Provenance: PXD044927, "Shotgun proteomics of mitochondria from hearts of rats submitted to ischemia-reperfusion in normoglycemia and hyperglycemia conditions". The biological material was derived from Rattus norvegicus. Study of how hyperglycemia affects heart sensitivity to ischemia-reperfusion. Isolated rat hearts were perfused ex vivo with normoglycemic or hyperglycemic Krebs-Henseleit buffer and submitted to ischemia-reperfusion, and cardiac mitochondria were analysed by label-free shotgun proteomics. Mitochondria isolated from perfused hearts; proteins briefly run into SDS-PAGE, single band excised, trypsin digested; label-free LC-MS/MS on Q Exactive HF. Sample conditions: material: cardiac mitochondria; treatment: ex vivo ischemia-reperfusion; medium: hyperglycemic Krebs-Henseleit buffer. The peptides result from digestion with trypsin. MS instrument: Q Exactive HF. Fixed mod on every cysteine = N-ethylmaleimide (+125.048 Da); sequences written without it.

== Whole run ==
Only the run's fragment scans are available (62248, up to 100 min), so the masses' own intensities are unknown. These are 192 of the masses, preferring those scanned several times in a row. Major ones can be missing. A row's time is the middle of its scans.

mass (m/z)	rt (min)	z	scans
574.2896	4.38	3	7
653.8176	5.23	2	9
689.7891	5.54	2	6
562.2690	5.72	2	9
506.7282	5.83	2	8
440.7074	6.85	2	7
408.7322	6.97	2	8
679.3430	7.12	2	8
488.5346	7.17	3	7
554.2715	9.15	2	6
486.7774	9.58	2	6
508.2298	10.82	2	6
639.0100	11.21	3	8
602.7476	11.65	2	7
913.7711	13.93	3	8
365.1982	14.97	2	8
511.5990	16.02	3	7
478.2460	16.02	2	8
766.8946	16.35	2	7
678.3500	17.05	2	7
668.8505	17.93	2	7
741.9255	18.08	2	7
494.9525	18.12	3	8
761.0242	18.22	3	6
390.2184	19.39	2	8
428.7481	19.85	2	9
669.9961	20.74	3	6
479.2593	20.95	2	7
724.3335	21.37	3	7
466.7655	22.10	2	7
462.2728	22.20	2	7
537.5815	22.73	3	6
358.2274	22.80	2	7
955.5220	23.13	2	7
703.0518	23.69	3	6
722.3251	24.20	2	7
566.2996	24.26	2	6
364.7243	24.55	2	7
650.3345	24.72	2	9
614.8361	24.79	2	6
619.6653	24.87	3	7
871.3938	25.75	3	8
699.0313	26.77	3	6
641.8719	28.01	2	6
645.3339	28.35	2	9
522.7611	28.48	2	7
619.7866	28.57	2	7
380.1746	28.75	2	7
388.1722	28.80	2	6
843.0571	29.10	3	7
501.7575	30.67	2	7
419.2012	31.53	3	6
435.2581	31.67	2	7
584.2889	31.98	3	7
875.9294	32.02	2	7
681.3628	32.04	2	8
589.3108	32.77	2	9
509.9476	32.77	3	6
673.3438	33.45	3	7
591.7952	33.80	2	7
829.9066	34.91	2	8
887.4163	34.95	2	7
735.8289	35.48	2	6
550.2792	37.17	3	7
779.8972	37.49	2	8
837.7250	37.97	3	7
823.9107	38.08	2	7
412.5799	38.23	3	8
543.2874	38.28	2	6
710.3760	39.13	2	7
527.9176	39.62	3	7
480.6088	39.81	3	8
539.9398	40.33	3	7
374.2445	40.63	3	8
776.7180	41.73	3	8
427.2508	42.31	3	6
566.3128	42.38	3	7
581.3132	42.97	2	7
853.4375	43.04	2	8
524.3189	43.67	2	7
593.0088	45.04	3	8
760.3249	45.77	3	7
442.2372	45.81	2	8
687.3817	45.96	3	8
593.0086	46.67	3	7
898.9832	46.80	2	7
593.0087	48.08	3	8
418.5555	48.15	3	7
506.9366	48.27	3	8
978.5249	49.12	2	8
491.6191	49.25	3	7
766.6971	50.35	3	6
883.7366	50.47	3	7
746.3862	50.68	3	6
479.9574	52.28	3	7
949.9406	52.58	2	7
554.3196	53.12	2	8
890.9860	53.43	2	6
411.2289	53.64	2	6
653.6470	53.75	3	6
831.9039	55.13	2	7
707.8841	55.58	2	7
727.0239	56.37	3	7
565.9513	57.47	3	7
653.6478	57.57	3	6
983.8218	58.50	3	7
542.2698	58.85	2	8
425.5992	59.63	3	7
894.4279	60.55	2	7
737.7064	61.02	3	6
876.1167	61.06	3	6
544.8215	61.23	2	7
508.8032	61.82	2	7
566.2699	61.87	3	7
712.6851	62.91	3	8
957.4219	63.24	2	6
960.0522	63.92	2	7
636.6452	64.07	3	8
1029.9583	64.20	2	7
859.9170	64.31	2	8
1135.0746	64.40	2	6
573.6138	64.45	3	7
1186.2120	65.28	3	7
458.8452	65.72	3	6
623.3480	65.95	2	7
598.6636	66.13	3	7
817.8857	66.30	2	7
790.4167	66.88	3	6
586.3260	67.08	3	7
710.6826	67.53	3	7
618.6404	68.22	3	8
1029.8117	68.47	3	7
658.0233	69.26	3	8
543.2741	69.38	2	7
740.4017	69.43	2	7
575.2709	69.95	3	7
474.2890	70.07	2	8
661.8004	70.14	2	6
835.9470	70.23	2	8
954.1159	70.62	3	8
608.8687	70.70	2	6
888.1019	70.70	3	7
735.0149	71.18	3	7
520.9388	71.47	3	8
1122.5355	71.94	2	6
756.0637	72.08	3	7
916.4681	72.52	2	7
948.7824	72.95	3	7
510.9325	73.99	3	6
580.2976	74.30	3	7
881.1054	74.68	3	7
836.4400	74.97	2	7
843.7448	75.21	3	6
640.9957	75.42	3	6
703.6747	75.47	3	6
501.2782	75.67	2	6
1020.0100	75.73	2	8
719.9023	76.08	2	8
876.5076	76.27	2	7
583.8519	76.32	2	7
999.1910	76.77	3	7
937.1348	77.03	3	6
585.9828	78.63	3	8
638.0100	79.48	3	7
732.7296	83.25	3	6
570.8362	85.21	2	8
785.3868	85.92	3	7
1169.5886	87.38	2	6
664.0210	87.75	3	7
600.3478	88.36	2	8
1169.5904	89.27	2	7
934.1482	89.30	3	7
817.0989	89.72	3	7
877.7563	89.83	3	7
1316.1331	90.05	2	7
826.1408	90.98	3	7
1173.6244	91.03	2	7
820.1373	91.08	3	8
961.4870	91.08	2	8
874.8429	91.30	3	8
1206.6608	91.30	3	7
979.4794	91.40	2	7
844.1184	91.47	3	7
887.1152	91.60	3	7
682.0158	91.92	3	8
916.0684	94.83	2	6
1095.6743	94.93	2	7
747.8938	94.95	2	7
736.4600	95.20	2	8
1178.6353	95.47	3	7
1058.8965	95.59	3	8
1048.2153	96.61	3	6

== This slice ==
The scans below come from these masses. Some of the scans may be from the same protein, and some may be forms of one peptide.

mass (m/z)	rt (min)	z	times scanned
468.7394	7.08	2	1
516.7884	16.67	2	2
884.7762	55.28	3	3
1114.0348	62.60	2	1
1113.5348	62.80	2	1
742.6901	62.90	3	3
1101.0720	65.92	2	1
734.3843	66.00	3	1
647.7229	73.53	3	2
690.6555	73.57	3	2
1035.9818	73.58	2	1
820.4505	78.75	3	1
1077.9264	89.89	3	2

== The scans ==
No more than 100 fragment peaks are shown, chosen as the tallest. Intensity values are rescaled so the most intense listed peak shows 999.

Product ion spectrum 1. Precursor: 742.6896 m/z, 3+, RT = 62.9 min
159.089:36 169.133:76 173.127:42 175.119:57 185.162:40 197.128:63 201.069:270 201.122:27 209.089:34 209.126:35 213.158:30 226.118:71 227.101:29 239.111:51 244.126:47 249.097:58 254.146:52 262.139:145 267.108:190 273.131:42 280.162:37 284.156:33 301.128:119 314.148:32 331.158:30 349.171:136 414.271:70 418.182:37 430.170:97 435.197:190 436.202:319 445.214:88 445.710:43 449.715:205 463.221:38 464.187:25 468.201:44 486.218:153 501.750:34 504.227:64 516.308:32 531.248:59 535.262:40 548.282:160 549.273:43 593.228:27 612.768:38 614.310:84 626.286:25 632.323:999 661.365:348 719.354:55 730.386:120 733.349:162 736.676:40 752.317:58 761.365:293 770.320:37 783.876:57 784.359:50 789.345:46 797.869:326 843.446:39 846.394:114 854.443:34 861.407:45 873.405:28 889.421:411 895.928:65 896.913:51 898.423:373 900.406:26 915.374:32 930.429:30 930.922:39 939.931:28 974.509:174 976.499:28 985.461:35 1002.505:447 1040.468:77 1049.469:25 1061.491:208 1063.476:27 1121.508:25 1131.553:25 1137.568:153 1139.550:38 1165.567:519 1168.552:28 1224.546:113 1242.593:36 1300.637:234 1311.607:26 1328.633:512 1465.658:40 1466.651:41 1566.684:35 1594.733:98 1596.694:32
Annotation: 262.139 y2 +DK; 349.171 y3 +S; 436.202 y4 +S; 632.323 y6 +PV; 761.365 y7 +E; 898.423 y8 +H; 449.715 y8^2+; 1061.491 y9 +Y; 531.248 y9^2+; 1224.546 y10 +Y; 435.197 b3 +RYD; 548.282 b4 +L; 661.365 b5 +L; 889.421 b6 +C; 445.214 b6^2+; 1002.505 b7 +L; 1165.567 b8 +Y; 1328.633 b9 +Y; 733.349 b10^2+ +H; 1594.733 b11 +E; 797.869 b11^2+; 846.394 b12^2+ +P; 895.928 b13^2+ +V; 1040.468 b16^2+ +SSD; 244.126 y2-H2O; 331.158 y3-H2O; 614.310 y6-H2O; 1311.607 b9-NH3; 974.509 a7; 1137.568 a8; 1300.637 a9; 169.133 int(PV-CO); 197.128 int(PV); 209.089 int(EP-H2O); 227.101 int(EP); 239.111 int(HE-CO); 249.097 int(HE-H2O); 267.108 int(HE); 301.128 int(YH); 430.170 int(YHE); 486.218 int(PVSSD)
Possible identities:
#1 RYDLLCLYYHEPVSSDK | 0.99
Source protein: Calsequestrin-2 (Casq2, P51868)

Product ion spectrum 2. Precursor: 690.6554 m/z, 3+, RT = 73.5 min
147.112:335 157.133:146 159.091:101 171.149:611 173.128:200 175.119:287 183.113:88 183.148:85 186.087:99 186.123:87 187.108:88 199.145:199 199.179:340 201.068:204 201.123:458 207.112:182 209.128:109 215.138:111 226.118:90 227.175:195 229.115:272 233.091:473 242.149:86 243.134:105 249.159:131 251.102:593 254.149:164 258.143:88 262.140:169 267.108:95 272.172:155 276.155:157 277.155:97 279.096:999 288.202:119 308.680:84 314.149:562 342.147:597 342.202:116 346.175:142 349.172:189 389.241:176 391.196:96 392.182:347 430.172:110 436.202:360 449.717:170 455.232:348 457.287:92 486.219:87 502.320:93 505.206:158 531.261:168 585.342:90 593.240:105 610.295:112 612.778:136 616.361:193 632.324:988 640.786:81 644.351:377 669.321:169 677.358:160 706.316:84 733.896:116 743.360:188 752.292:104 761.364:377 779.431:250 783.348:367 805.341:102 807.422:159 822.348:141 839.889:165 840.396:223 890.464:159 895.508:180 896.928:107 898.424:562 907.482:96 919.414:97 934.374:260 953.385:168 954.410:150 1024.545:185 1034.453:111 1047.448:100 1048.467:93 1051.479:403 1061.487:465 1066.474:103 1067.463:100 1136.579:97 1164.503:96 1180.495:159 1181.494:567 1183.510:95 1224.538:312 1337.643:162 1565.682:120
Compared with scan 1, this peptide measures about 156.10 Da lighter. Shared peaks include that scan's y3, y4, y6, y7, y8, y8^2+, y9 and y10. Moved by the same mass: scan 1's b3 to 279.096 (b2 here), b4 to 392.182 (b3 here).
Annotation: 147.112 y1 +K; 262.140 y2 +D; 349.172 y3 +S; 436.202 y4 +S; 632.324 y6 +PV; 761.364 y7 +E; 898.424 y8 +H; 449.717 y8^2+; 1061.487 y9 +Y; 1224.538 y10 +Y; 612.778 y10^2+; 1337.643 y11 +L; 669.321 y11^2+; 1565.682 y12 +C; 783.348 y12^2+; 839.889 y13^2+ +L; 279.096 b2 +YD; 392.182 b3 +L; 743.360 y7-H2O; 251.102 a2; 342.202 int(DLL); 430.172 int(YHE); 455.232 int(LLC); 486.219 int(PVSSD); 505.206 int(CLY); 840.396 y13^2+ 13C
Possible identities:
#1 YDLLCLYYHEPVSSDK | 0.99
Source protein: Calsequestrin-2 (Casq2, P51868)

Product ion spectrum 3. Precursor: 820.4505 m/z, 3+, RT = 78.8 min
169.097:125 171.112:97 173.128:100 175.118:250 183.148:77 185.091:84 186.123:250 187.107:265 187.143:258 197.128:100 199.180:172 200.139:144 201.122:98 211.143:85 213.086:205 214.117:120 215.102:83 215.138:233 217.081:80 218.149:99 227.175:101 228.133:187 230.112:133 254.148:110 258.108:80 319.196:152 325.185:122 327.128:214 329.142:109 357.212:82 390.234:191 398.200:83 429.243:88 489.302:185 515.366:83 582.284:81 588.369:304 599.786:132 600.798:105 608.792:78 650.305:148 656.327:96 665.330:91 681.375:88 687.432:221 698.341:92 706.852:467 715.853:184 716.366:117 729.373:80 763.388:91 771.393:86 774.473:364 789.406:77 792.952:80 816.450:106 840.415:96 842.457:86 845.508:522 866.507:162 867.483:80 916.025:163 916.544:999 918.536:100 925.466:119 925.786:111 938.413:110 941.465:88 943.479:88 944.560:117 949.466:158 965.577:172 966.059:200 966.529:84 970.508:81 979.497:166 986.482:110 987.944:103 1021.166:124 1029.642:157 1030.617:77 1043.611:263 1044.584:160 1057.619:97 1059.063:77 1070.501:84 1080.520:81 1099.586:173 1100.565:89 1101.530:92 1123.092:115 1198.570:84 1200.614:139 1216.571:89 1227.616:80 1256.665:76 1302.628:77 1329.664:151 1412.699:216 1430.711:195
Annotation: 218.149 y2 +AK; 319.196 y3 +T; 390.234 y4 +A; 489.302 y5 +V; 588.369 y6 +V; 687.432 y7 +V; 774.473 y8 +S; 845.508 y9 +A; 916.544 y10 +A; 1029.642 y11 +I; 1059.063 y20^2+; 1123.092 y21^2+ +Q; 215.138 b2 +IT; 842.457 b7; 1099.586 b9 +QE; 1200.614 b10 +T; 1329.664 b11 +E; 665.330 b11^2+; 1430.711 b12 +T; 715.853 b12^2+; 200.139 y2-H2O; 201.122 y2-NH3; 187.107 y4-NH3^2+; 197.128 b2-H2O; 325.185 b3-H2O; 656.327 b11-H2O^2+; 1412.699 b12-H2O; 706.852 b12-H2O^2+; 763.388 b13-H2O^2+; 187.143 a2; 171.112 int(VA); 230.112 int(TQ); 258.108 int(QE); 357.212 int(TIAA)
Possible identities:
#1 ITQETLRQETETIAASVVVATAK | 0.99
Source protein: Titin (Ttn, D4A8Y1)

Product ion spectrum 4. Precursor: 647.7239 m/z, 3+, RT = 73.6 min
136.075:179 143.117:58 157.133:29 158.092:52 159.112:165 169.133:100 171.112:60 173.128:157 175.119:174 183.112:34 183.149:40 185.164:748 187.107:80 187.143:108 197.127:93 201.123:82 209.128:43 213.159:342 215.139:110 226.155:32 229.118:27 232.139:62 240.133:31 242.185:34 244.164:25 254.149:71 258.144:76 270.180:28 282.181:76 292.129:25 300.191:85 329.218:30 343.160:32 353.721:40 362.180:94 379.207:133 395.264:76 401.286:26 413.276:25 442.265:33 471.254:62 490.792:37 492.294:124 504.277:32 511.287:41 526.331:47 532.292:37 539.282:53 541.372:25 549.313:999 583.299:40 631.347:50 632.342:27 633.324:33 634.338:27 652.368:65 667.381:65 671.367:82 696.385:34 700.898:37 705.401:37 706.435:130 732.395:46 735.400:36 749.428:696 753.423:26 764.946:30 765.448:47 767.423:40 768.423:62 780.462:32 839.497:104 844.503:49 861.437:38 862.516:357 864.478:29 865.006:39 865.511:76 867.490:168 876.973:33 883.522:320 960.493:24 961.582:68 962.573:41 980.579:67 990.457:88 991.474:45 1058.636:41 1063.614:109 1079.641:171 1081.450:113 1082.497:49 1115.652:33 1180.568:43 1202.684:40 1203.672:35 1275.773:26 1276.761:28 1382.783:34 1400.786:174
Annotation: 175.119 y1 +R; 232.139 y2 +G; 379.207 y3 +F; 492.294 y4 +L; 549.313 y5 +G; 749.428 y7 +TV; 862.516 y8 +L; 961.582 y9 +V; 1058.636 y10 +P; 1115.652 y11 +G; 1202.684 y12 +S; 652.368 y13^2+ +T; 1400.786 y14 +P; 700.898 y14^2+; 764.946 y15^2+ +K; 865.006 y17^2+ +SL; 213.159 b2 +LV; 300.191 b3 +S; 413.276 b4 +L; 541.372 b5 +K; 883.522 b9; 442.265 b9^2+; 980.579 b10 +P; 490.792 b10^2+; 1079.641 b11 +V; 158.092 y1-NH3; 362.180 y3-NH3; 532.292 y5-NH3; 631.347 y6-NH3; 732.395 y7-NH3; 844.503 y8-H2O; 1382.783 y14-H2O; 282.181 b3-H2O; 395.264 b4-H2O; 865.511 b9-H2O; 962.573 b10-H2O; 1275.773 b13-H2O; 1276.761 b13-NH3; 185.164 a2; 143.117 int(GL-CO); 169.133 int(PV-CO); 171.112 int(GL); 173.128 int(SL-CO); 183.112 int(SL-H2O); 187.143 int(LT-CO); 197.127 int(PV); 201.123 int(SL); 215.139 int(LT); 226.155 int(KP); 242.185 int(LK); 254.149 int(GPV); 270.180 int(VGL); 329.218 int(SLK); 343.160 int(PTSG); 539.282 int(PTSGPV); 765.448 y15^2+ 13C
Possible identities:
#1 LVSLKPTSGPVLTVGLFGR | 0.99
Source protein: Pantetheinase (Vnn1, F7FPD6)
Probable second peptide in the scan: SVAVLEHQLVEVEETVR (3+), giving 187.107 b2; 258.144 b3; 504.277 y4; 633.324 y5; 960.493 y8

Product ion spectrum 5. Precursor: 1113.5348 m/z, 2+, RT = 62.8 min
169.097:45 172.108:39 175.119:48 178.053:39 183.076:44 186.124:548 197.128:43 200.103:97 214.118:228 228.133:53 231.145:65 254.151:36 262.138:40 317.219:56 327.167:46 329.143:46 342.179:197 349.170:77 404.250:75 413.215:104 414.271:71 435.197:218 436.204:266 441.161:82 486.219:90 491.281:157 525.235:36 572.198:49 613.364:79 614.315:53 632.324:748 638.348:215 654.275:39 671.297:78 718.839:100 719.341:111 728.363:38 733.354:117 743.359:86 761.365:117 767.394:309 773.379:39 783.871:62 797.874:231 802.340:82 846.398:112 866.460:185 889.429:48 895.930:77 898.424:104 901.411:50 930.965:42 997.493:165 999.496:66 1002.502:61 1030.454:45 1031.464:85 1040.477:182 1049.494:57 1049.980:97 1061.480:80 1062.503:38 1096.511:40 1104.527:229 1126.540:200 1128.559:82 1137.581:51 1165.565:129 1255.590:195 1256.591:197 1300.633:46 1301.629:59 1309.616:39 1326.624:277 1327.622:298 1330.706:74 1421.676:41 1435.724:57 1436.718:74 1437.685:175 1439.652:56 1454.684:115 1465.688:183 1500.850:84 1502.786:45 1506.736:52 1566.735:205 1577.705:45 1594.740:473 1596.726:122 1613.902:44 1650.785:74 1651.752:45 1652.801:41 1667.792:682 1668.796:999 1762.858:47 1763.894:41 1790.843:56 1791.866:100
Same neutral mass as scan 1, at another charge and at about the same time. Recurring here: that scan's b16^2+, y2, y3, y4, y6, y7, y8 and y9.
Annotation: 262.138 y2 +DK; 349.170 y3 +S; 436.204 y4 +S; 632.324 y6 +PV; 761.365 y7 +E; 898.424 y8 +H; 1061.480 y9 +Y; 1791.866 y14; 435.197 b3 +RYD; 889.429 b6 +LLC; 1002.502 b7 +L; 1165.565 b8 +Y; 1465.688 b10 +YH; 733.354 b10^2+; 1594.740 b11 +E; 797.874 b11^2+; 846.398 b12^2+ +P; 1790.843 b13 +V; 895.930 b13^2+; 1040.477 b16^2+ +SSD; 614.315 y6-H2O; 743.359 y7-H2O; 1577.705 b11-NH3; 1031.464 b16-H2O^2+; 1437.685 a10; 1566.735 a11; 1762.858 a13; 1104.527 p-H2O^2+; 486.219 int(PVSSD)
Possible identities:
#1 RYDLLCLYYHEPVSSDK | 0.99
Source protein: Calsequestrin-2 (Casq2, P51868)

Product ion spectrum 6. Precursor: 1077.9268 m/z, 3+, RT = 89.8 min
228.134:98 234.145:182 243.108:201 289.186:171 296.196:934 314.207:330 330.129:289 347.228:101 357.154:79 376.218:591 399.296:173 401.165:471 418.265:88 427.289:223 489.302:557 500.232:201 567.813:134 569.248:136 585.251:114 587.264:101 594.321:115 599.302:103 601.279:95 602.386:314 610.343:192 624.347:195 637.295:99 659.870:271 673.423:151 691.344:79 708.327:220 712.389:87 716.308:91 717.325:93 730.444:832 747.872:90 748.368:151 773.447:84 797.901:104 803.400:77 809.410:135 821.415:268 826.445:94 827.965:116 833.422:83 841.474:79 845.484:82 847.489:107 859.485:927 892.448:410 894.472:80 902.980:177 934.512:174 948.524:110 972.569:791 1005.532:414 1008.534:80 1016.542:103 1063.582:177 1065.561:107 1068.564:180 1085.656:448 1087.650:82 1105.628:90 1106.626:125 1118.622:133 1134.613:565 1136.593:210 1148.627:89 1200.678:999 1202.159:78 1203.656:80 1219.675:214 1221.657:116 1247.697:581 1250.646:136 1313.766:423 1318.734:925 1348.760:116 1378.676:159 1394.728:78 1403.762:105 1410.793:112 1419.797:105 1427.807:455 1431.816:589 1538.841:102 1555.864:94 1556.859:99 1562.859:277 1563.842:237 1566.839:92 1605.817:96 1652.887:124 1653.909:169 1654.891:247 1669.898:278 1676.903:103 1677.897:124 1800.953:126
Annotation: 289.186 y3 +AAK; 376.218 y4 +S; 489.302 y5 +L; 602.386 y6 +I; 673.423 y7 +A; 730.444 y8 +G; 859.485 y9 +E; 972.569 y10 +L; 1085.656 y11 +L; 1200.678 y12 +D; 1313.766 y13 +L; 1427.807 y14 +N; 1555.864 y15 +Q; 1669.898 y16 +N; 1800.953 y17 +M; 1566.839 y30^2+; 314.207 b3 +VTL; 427.289 b4 +L; 1063.582 b10; 1134.613 b11 +A; 567.813 b11^2+; 1247.697 b12 +L; 624.347 b12^2+; 1318.734 b13 +A; 659.870 b13^2+; 1431.816 b14 +L; 1562.859 b15 +M; 1676.903 b16 +N; 902.980 b17^2+ +Q; 1016.542 b19^2+ +NL; 841.474 y9-H2O; 1410.793 y14-NH3; 1538.841 y15-NH3; 1652.887 y16-NH3; 826.445 y16-H2O^2+; 1394.728 y27-NH3^2+; 296.196 b3-H2O; 894.472 b17-NH3^2+; 399.296 a4; 228.134 int(NL); 243.108 int(NQ); 357.154 int(NQN); 637.295 int(PVSHSE); 1556.859 y15 13C; 1677.897 b16 13C
Possible identities:
#1 VTLLPVSHSEALALMNQNLDLLEGAILSAAK | 0.99
Source protein: Pantetheinase (Vnn1, F7FPD6)

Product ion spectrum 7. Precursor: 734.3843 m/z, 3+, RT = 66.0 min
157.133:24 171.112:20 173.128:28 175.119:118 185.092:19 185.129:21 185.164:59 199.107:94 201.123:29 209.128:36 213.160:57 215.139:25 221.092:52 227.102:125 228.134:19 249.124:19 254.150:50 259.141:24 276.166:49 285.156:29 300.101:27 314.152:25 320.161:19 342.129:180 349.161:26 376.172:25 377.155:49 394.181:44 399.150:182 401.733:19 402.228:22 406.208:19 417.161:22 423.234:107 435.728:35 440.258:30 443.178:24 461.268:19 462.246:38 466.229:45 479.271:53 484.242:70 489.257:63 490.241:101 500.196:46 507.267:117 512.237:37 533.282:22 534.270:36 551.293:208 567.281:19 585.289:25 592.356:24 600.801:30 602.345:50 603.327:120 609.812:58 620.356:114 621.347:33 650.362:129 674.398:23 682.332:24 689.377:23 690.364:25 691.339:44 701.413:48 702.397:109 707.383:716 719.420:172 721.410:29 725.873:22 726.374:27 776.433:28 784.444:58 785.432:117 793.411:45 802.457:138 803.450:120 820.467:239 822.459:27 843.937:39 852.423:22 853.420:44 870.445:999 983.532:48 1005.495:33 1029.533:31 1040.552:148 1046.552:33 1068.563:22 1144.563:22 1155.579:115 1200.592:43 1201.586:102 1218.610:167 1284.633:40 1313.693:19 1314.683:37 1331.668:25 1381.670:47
Annotation: 175.119 y1 +R; 276.166 y2 +T; 423.234 y3 +F; 551.293 y4 +Q; 650.362 y5 +V; 707.383 y6 +G; 870.445 y7 +Y; 435.728 y7^2+; 983.532 y8 +I; 1040.552 y9 +G; 1155.579 y10 +D; 1381.670 y12 +PE; 691.339 y12^2+; 394.181 b4; 507.267 b5 +I; 620.356 b6 +I; 719.420 b7 +V; 820.467 b8 +T; 1046.552 b10 +PE; 1218.610 b12 +DG; 609.812 b12^2+; 259.141 y2-NH3; 406.208 y3-NH3; 533.282 y4-H2O; 534.270 y4-NH3; 689.377 y6-H2O; 853.420 y7-NH3; 682.332 y12-H2O^2+; 376.172 b4-H2O; 377.155 b4-NH3; 489.257 b5-H2O; 490.241 b5-NH3; 602.345 b6-H2O; 603.327 b6-NH3; 701.413 b7-H2O; 702.397 b7-NH3; 802.457 b8-H2O; 401.733 b8-H2O^2+; 402.228 b8-NH3^2+; 1029.533 b10-NH3; 1144.563 b11-NH3; 1200.592 b12-H2O; 1201.586 b12-NH3; 600.801 b12-H2O^2+; 1313.693 b13-H2O; 1005.495 b19-NH3^2+; 479.271 a5; 592.356 a6; 171.112 int(GI); 173.128 int(VT-CO); 185.164 int(IV-CO); 199.107 int(TP); 201.123 int(VT); 213.160 int(IV); 221.092 int(YG); 227.102 int(PE); 228.134 int(VQ); 249.124 int(FT); 285.156 int(GVQ); 320.161 int(YGV); 342.129 int(PED); 399.150 int(PEDG); 443.178 int(TPED); 512.237 int(PEDGI)
Possible identities:
#1 QGAHIIVTPEDGIYGVQFTR | 0.99
Source protein: Pantetheinase (Vnn1, F7FPD6)

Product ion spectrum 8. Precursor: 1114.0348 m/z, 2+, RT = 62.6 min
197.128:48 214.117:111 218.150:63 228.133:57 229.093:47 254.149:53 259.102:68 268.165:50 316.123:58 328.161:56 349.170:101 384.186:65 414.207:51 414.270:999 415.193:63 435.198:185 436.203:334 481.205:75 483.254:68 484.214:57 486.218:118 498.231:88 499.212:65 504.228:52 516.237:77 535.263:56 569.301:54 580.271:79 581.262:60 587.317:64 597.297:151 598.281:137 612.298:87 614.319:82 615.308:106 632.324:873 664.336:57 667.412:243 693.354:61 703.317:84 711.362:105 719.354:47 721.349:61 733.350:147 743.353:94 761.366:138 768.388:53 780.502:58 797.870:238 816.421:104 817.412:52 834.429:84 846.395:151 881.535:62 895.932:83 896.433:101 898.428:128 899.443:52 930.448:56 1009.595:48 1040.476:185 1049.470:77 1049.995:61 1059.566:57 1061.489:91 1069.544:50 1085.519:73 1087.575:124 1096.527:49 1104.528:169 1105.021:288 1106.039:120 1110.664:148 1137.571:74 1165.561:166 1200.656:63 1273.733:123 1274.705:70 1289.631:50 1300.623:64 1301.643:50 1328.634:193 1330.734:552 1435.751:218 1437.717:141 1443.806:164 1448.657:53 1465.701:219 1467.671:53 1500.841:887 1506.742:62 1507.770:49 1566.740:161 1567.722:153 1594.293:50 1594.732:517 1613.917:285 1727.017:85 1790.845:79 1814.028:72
Annotation: 349.170 y3 +SDK; 436.203 y4 +S; 632.324 y6 +PV; 761.366 y7 +E; 898.428 y8 +H; 1061.489 y9 +Y; 896.433 y14^2+; 435.198 b3 +RYD; 1165.561 b8; 1328.634 b9 +Y; 1465.701 b10 +H; 733.350 b10^2+; 1594.732 b11 +E; 797.870 b11^2+; 846.395 b12^2+ +P; 1790.845 b13 +V; 895.932 b13^2+; 1040.476 b16^2+ +SSD; 614.319 y6-H2O; 743.353 y7-H2O; 1448.657 b10-NH3; 930.448 b14-H2O^2+; 1137.571 a8; 1566.740 a11; 1104.528 p-H2O^2+; 1105.021 p-NH3^2+; 486.218 int(PVSSD)
Possible identities:
#1 RYDLLCLYYHEPVSSDK with an M+1 precursor | 0.99
Source protein: Calsequestrin-2 (Casq2, P51868)

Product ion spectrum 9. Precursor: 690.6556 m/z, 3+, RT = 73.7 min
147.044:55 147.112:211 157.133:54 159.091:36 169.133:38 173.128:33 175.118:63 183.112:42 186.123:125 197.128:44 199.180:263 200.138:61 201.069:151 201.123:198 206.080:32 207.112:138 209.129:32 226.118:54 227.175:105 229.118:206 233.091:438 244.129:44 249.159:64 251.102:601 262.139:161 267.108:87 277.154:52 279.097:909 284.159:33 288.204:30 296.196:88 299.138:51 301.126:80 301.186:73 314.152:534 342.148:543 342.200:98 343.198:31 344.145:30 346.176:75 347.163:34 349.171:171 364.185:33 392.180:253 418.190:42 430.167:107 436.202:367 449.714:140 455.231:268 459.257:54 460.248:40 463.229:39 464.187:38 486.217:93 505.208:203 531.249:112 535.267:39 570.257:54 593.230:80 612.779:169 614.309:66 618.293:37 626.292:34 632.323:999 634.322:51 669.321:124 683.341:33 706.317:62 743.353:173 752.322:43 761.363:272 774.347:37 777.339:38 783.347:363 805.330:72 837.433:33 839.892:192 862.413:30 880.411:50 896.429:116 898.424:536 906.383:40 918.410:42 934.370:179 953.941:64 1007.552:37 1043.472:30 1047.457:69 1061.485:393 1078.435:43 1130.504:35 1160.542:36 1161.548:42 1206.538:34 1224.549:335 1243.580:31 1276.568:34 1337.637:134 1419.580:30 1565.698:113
Same precursor as scan 2 and at about the same time. The peaks in common include that scan's y9, y10, y10^2+, y11, y11^2+, y12, y12^2+ and y13^2+.
Annotation: 147.112 y1 +K; 262.139 y2 +D; 349.171 y3 +S; 436.202 y4 +S; 535.267 y5 +V; 632.323 y6 +P; 761.363 y7 +E; 898.424 y8 +H; 449.714 y8^2+; 1061.485 y9 +Y; 531.249 y9^2+; 1224.549 y10 +Y; 612.779 y10^2+; 1337.637 y11 +L; 669.321 y11^2+; 1565.698 y12 +C; 783.347 y12^2+; 839.892 y13^2+ +L; 896.429 y14^2+ +L; 953.941 y15^2+ +D; 279.097 b2 +YD; 392.180 b3 +L; 244.129 y2-H2O; 418.190 y4-H2O; 614.309 y6-H2O; 743.353 y7-H2O; 880.411 y8-H2O; 1043.472 y9-H2O; 1206.538 y10-H2O; 774.347 y12-H2O^2+; 251.102 a2; 364.185 a3; 169.133 int(PV-CO); 197.128 int(PV); 199.180 int(LL-CO); 201.123 int(DL-CO); 227.175 int(LL); 229.118 int(DL); 249.159 int(LY-CO); 267.108 int(HE); 277.154 int(LY); 284.159 int(PVS); 301.126 int(YH); 314.152 int(LC-CO); 342.148 int(LC); 342.200 int(DLL); 430.167 int(YHE); 455.231 int(LLC); 463.229 int(HEPV); 486.217 int(PVSSD); 505.208 int(CLY); 570.257 int(DLLC); 593.230 int(YYHE); 618.293 int(LCLY)
Possible identities:
#1 YDLLCLYYHEPVSSDK | 0.99
Source protein: Calsequestrin-2 (Casq2, P51868)

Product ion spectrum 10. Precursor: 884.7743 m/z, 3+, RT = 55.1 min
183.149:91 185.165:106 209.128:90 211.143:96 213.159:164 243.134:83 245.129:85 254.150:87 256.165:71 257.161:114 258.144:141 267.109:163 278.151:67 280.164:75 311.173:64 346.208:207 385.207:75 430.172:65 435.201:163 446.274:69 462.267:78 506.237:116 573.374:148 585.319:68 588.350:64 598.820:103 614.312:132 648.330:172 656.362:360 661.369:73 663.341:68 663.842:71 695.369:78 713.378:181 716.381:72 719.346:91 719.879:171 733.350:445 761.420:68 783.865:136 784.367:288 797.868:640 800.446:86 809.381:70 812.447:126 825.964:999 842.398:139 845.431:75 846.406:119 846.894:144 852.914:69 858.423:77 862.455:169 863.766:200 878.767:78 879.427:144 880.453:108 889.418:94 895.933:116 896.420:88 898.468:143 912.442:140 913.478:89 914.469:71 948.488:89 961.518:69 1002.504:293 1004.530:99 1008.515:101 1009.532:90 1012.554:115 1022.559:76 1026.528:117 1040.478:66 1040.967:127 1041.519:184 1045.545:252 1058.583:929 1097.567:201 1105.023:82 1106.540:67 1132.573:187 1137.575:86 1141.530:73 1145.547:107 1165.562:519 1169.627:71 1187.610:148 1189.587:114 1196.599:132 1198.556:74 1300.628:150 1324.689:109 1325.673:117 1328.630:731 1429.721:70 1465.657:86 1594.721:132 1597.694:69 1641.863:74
Relative to scan 5, this peptide measures about 426.25 Da heavier. Recurring here: that scan's b7, b8, b10^2+, b11, b11^2+, b12^2+, b13^2+ and b16^2+. Moved by the same mass: scan 5's y4 to 862.455 (y8 here), y6 to 1058.583 (y10 here), y7 to 1187.610 (y11 here), y8 to 1324.689 (y12 here).
Annotation: 346.208 y3 +AQK; 573.374 y5 +KV; 862.455 y8 +SSD; 961.518 y9 +V; 1058.583 y10 +P; 1187.610 y11 +E; 1324.689 y12 +H; 435.201 b3 +RYD; 661.369 b5 +LL; 889.418 b6 +C; 1002.504 b7 +L; 1165.562 b8 +Y; 1328.630 b9 +Y; 733.350 b10^2+ +H; 1594.721 b11 +E; 797.868 b11^2+; 846.406 b12^2+ +P; 895.933 b13^2+ +V; 1040.478 b16^2+ +SSD; 1189.587 b19^2+ +KVA; 257.161 y2-H2O; 258.144 y2-NH3; 845.431 y8-NH3; 1169.627 y11-H2O; 585.319 y11-H2O^2+; 1145.547 b18-NH3^2+; 1137.575 a8; 878.767 p-H2O^3+; 430.172 int(YHE); 614.312 int(PVSSDK)
Possible identities:
#1 RYDLLCLYYHEPVSSDKVAQK | 0.99
Source protein: Calsequestrin-2 (Casq2, P51868)

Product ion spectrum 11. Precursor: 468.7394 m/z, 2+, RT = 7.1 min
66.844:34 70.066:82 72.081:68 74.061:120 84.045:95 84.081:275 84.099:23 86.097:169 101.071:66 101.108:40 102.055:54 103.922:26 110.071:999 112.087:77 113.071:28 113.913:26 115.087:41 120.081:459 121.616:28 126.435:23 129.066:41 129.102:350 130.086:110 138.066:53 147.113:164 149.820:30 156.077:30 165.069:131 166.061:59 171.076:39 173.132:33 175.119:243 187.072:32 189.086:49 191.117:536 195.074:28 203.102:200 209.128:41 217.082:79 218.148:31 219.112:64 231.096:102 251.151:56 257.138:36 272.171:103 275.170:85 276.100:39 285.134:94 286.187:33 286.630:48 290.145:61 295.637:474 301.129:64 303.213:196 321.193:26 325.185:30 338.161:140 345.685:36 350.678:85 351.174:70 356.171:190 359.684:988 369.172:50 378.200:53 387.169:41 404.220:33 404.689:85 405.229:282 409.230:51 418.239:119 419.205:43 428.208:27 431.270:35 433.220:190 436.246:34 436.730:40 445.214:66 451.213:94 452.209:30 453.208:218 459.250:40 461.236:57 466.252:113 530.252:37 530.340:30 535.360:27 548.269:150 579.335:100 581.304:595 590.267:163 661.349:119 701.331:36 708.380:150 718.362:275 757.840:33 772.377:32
Annotation: 147.113 y1 +K; 303.213 y2 +R; 418.239 y3 +D; 581.304 y4 +Y; 718.362 y5 +H; 359.684 y5^2+; 433.220 y6^2+ +F; 219.112 b2 +AF; 356.171 b3 +H; 129.102 y1-H2O; 130.086 y1-NH3; 286.187 y2-NH3; 701.331 y5-NH3; 350.678 y5-H2O^2+; 351.174 y5-NH3^2+; 338.161 b3-H2O; 387.169 b6-NH3^2+; 191.117 a2; 257.138 int(FH-CO); 285.134 int(FH); 301.129 int(HY); 84.081 imm(K-NH3); 101.108 imm(K); 110.071 imm(H); 112.087 imm(R-NH3); 120.081 imm(F)
Possible identities:
#1 AFHYDRK | 0.99
Source protein: Pantetheinase (Vnn1, F7FPD6)
Probable second peptide in the scan: M[Oxidation]QLSGEGAK (2+), giving 218.148 y2; 275.170 y3; 276.100 b2; 461.236 y5; 548.269 y6; 661.349 y7

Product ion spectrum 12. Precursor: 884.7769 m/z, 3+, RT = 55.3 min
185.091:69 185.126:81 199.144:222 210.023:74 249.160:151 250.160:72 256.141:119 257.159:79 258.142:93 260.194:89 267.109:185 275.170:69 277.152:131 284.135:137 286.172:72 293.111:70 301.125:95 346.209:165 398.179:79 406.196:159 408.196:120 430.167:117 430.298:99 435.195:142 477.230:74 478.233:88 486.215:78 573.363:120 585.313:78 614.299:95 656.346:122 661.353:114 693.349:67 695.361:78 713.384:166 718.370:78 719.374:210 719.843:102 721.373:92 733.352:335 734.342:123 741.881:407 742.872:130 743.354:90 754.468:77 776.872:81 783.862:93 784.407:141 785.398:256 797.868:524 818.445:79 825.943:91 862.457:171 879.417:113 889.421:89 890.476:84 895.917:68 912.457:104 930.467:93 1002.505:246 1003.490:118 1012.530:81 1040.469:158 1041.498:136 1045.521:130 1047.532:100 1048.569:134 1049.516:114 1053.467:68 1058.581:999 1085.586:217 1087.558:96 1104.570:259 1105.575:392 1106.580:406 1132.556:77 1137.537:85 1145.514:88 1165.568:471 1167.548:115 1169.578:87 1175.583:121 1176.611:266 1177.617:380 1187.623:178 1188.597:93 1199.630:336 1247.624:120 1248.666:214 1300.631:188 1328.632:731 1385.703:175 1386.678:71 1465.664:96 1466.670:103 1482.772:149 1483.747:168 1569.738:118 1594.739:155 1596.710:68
The same precursor as scan 10 and at about the same time. Shared peaks include that scan's b11^2+, b13^2+, b16^2+, y3, y5, y8, y10 and y11.
Annotation: 275.170 y2 +QK; 346.209 y3 +A; 573.363 y5 +KV; 862.457 y8 +SSD; 1058.581 y10 +PV; 1187.623 y11 +E; 435.195 b3 +RYD; 889.421 b6 +LLC; 1002.505 b7 +L; 1165.568 b8 +Y; 1328.632 b9 +Y; 1465.664 b10 +H; 733.352 b10^2+; 1594.739 b11 +E; 797.868 b11^2+; 895.917 b13^2+ +PV; 1040.469 b16^2+ +SSD; 257.159 y2-H2O; 258.142 y2-NH3; 585.313 y11-H2O^2+; 1300.631 a9; 486.215 int(PVSSD); 1466.670 b10 13C
Possible identities:
#1 RYDLLCLYYHEPVSSDKVAQK | 0.99
Source protein: Calsequestrin-2 (Casq2, P51868)

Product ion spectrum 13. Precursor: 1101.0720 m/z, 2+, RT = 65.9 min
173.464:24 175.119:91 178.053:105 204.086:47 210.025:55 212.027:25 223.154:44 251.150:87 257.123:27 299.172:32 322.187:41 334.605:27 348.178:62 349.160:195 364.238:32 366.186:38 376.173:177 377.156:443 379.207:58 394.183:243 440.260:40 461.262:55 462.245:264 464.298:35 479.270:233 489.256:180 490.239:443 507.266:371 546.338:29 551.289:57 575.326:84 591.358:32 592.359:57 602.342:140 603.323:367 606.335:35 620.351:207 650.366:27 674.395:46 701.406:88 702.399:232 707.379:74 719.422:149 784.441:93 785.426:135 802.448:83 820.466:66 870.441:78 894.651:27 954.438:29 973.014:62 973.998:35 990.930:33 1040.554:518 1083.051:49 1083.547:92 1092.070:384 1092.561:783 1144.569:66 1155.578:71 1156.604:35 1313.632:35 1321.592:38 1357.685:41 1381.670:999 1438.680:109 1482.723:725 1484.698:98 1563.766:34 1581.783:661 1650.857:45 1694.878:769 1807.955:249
The same neutral mass as scan 7, in a different charge state and at about the same time. Shared peaks include scan 7's y1, y4, y5, y6, y7, y9, y10 and y12.
Annotation: 175.119 y1 +R; 551.289 y4 +QFT; 650.366 y5 +V; 707.379 y6 +G; 870.441 y7 +Y; 1040.554 y9 +GI; 1155.578 y10 +D; 1381.670 y12 +PE; 1482.723 y13 +T; 1581.783 y14 +V; 1694.878 y15 +I; 1807.955 y16 +I; 973.014 y17^2+ +H; 257.123 b3 +QGA; 394.183 b4 +H; 507.266 b5 +I; 620.351 b6 +I; 719.422 b7 +V; 820.466 b8 +T; 1650.857 b16; 1563.766 y14-H2O; 376.173 b4-H2O; 377.156 b4-NH3; 489.256 b5-H2O; 490.239 b5-NH3; 602.342 b6-H2O; 603.323 b6-NH3; 701.406 b7-H2O; 702.399 b7-NH3; 802.448 b8-H2O; 1144.569 b11-NH3; 366.186 a4; 479.270 a5; 592.359 a6; 1092.070 p-H2O^2+; 1092.561 p-NH3^2+; 223.154 int(HI-CO); 251.150 int(HI); 322.187 int(AHI); 379.207 int(GAHI)
Possible identities:
#1 QGAHIIVTPEDGIYGVQFTR | 0.99
Source protein: Pantetheinase (Vnn1, F7FPD6)

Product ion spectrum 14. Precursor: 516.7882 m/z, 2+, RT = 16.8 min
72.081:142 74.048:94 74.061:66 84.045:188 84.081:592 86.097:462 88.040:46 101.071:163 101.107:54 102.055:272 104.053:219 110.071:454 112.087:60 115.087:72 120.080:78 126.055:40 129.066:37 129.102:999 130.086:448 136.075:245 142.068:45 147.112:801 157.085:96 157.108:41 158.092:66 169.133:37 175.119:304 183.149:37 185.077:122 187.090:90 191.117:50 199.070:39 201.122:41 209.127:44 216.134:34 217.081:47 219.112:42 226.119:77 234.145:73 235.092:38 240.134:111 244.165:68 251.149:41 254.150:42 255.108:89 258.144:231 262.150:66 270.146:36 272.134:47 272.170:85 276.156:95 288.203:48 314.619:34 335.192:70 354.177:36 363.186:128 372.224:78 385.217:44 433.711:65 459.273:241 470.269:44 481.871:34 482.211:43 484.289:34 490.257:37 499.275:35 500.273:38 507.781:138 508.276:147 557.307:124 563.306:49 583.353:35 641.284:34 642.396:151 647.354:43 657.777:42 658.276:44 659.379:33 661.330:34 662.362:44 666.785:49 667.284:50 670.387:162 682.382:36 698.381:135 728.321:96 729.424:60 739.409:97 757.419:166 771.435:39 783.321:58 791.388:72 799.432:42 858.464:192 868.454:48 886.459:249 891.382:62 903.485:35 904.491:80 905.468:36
Annotation: 147.112 y1 +K; 276.156 y2 +E; 363.186 y3 +S; 563.306 y5 +SL; 662.362 y6 +V; 459.273 y8^2+ +RV; 272.134 b2 +DR; 470.269 b4 +VV; 557.307 b5 +S; 670.387 b6 +L; 757.419 b7 +S; 886.459 b8 +E; 129.102 y1-H2O; 130.086 y1-NH3; 258.144 y2-H2O; 372.224 y7-H2O^2+; 255.108 b2-NH3; 354.177 b3-NH3; 270.146 b5-H2O^2+; 739.409 b7-H2O; 868.454 b8-H2O; 88.040 a1; 642.396 a6; 729.424 a7; 858.464 a8; 507.781 p-H2O^2+; 508.276 p-NH3^2+; 72.081 imm(V); 84.045 imm(E-H2O); 84.081 imm(K-NH3); 86.097 imm(L/I); 101.107 imm(K); 102.055 imm(E); 112.087 imm(R-NH3)
Possible identities:
#1 DRVVSLSEK | 0.99
Source protein: Calsequestrin-2 (Casq2, P51868)
Probable second peptide in the scan: RLDVVDTSK (2+), giving 234.145 y2; 335.192 y3; 385.217 b3; 484.289 b4; 583.353 b5; 698.381 b6; 799.432 b7

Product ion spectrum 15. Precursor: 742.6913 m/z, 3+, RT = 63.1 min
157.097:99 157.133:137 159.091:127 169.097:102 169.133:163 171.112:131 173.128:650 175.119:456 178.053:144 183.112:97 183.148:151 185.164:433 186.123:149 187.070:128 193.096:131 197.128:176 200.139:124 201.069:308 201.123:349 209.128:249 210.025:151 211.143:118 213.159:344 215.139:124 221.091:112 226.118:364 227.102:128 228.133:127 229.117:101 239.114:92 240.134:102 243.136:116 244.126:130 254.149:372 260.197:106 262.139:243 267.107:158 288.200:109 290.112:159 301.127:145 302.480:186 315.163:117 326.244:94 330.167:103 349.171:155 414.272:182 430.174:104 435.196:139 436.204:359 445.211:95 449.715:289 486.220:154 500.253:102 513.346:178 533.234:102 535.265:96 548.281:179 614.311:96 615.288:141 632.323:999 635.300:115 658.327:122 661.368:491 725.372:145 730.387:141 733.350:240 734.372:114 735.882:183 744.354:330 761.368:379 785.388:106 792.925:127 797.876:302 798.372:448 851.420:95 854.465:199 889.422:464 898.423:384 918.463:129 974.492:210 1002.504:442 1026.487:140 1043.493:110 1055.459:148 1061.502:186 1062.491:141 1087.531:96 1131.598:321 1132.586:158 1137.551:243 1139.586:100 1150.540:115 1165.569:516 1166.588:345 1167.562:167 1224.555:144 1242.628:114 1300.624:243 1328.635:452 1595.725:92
Same neutral mass as scan 5, in a different charge state and at about the same time. Shared peaks include scan 5's b11^2+, y2, y3, y4, y6, y7, y8 and y9.
Annotation: 262.139 y2 +DK; 349.171 y3 +S; 436.204 y4 +S; 535.265 y5 +V; 632.323 y6 +P; 761.368 y7 +E; 898.423 y8 +H; 449.715 y8^2+; 1061.502 y9 +Y; 1224.555 y10 +Y; 435.196 b3 +RYD; 548.281 b4 +L; 661.368 b5 +L; 889.422 b6 +C; 445.211 b6^2+; 1002.504 b7 +L; 1165.569 b8 +Y; 1328.635 b9 +Y; 733.350 b10^2+ +H; 797.876 b11^2+ +E; 244.126 y2-H2O; 614.311 y6-H2O; 615.288 y6-NH3; 1043.493 y9-H2O; 1026.487 y16-H2O^2+; 430.174 int(YHE); 486.220 int(PVSSD); 798.372 b11^2+ 13C
Possible identities:
#1 RYDLLCLYYHEPVSSDK | 0.99
Source protein: Calsequestrin-2 (Casq2, P51868)

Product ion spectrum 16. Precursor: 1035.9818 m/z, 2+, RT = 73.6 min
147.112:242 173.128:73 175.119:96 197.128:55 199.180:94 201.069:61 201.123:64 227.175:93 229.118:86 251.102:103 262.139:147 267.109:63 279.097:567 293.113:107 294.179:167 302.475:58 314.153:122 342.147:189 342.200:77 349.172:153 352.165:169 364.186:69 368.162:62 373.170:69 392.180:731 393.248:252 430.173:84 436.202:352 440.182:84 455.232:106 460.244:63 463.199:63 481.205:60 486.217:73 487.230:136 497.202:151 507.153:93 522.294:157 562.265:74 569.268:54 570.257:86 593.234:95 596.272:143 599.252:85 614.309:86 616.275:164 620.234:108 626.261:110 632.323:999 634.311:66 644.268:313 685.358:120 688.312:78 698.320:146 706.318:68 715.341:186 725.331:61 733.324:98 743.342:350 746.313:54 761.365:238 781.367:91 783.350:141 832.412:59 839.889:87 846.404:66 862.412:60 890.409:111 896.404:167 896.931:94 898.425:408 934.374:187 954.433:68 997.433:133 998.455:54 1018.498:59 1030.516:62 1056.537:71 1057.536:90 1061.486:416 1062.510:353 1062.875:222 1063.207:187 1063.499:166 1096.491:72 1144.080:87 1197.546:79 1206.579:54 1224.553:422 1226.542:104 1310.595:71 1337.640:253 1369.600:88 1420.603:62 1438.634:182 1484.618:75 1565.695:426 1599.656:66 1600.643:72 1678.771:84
Annotation: 147.112 y1 +K; 262.139 y2 +D; 349.172 y3 +S; 436.202 y4 +S; 632.323 y6 +PV; 761.365 y7 +E; 898.425 y8 +H; 1061.486 y9 +Y; 1224.553 y10 +Y; 1337.640 y11 +L; 1565.695 y12 +C; 783.350 y12^2+; 1678.771 y13 +L; 839.889 y13^2+; 279.097 b2 +YD; 392.180 b3 +L; 733.324 b5 +LC; 846.404 b6 +L; 1438.634 b10; 614.309 y6-H2O; 251.102 a2; 364.186 a3; 197.128 int(PV); 199.180 int(LL-CO); 201.123 int(DL-CO); 227.175 int(LL); 229.118 int(DL); 267.109 int(HE); 314.153 int(LC-CO); 342.147 int(LC); 342.200 int(DLL); 430.173 int(YHE); 455.232 int(LLC); 486.217 int(PVSSD); 570.257 int(DLLC); 593.234 int(YYHE)
Possible identities:
#1 YDLLCLYYHEPVSSDK with an M+1 precursor | 0.99
Source protein: Calsequestrin-2 (Casq2, P51868)

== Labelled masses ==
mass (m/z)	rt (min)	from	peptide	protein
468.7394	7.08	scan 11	AFHYDRK	Vnn1
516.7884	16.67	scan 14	DRVVSLSEK	Casq2
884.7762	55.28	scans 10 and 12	RYDLLCLYYHEPVSSDKVAQK	Casq2
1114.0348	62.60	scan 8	RYDLLCLYYHEPVSSDK with an M+1 precursor	Casq2
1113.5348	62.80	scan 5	RYDLLCLYYHEPVSSDK	Casq2
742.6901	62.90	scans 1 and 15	RYDLLCLYYHEPVSSDK	Casq2
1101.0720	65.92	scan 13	QGAHIIVTPEDGIYGVQFTR	Vnn1
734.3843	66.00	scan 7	QGAHIIVTPEDGIYGVQFTR	Vnn1
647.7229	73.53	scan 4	LVSLKPTSGPVLTVGLFGR	Vnn1
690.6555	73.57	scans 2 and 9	YDLLCLYYHEPVSSDK	Casq2
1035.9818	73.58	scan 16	YDLLCLYYHEPVSSDK with an M+1 precursor	Casq2
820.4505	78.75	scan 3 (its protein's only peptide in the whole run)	ITQETLRQETETIAASVVVATAK	Ttn (rests on one peptide)
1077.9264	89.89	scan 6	VTLLPVSHSEALALMNQNLDLLEGAILSAAK	Vnn1

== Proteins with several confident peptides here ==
- Scans 1, 2, 5, 8, 9, 10, 12, 14, 15 and 16: 4 peptides of Calsequestrin-2 (Casq2, P51868). These scans cover residues 32-40 and 48-68 of its 413 residues.
- Scans 4, 6, 7, 11 and 13: 4 peptides of Pantetheinase (Vnn1, F7FPD6). These scans cover residues 41-91, 289-295 and 461-479 of its 512 residues.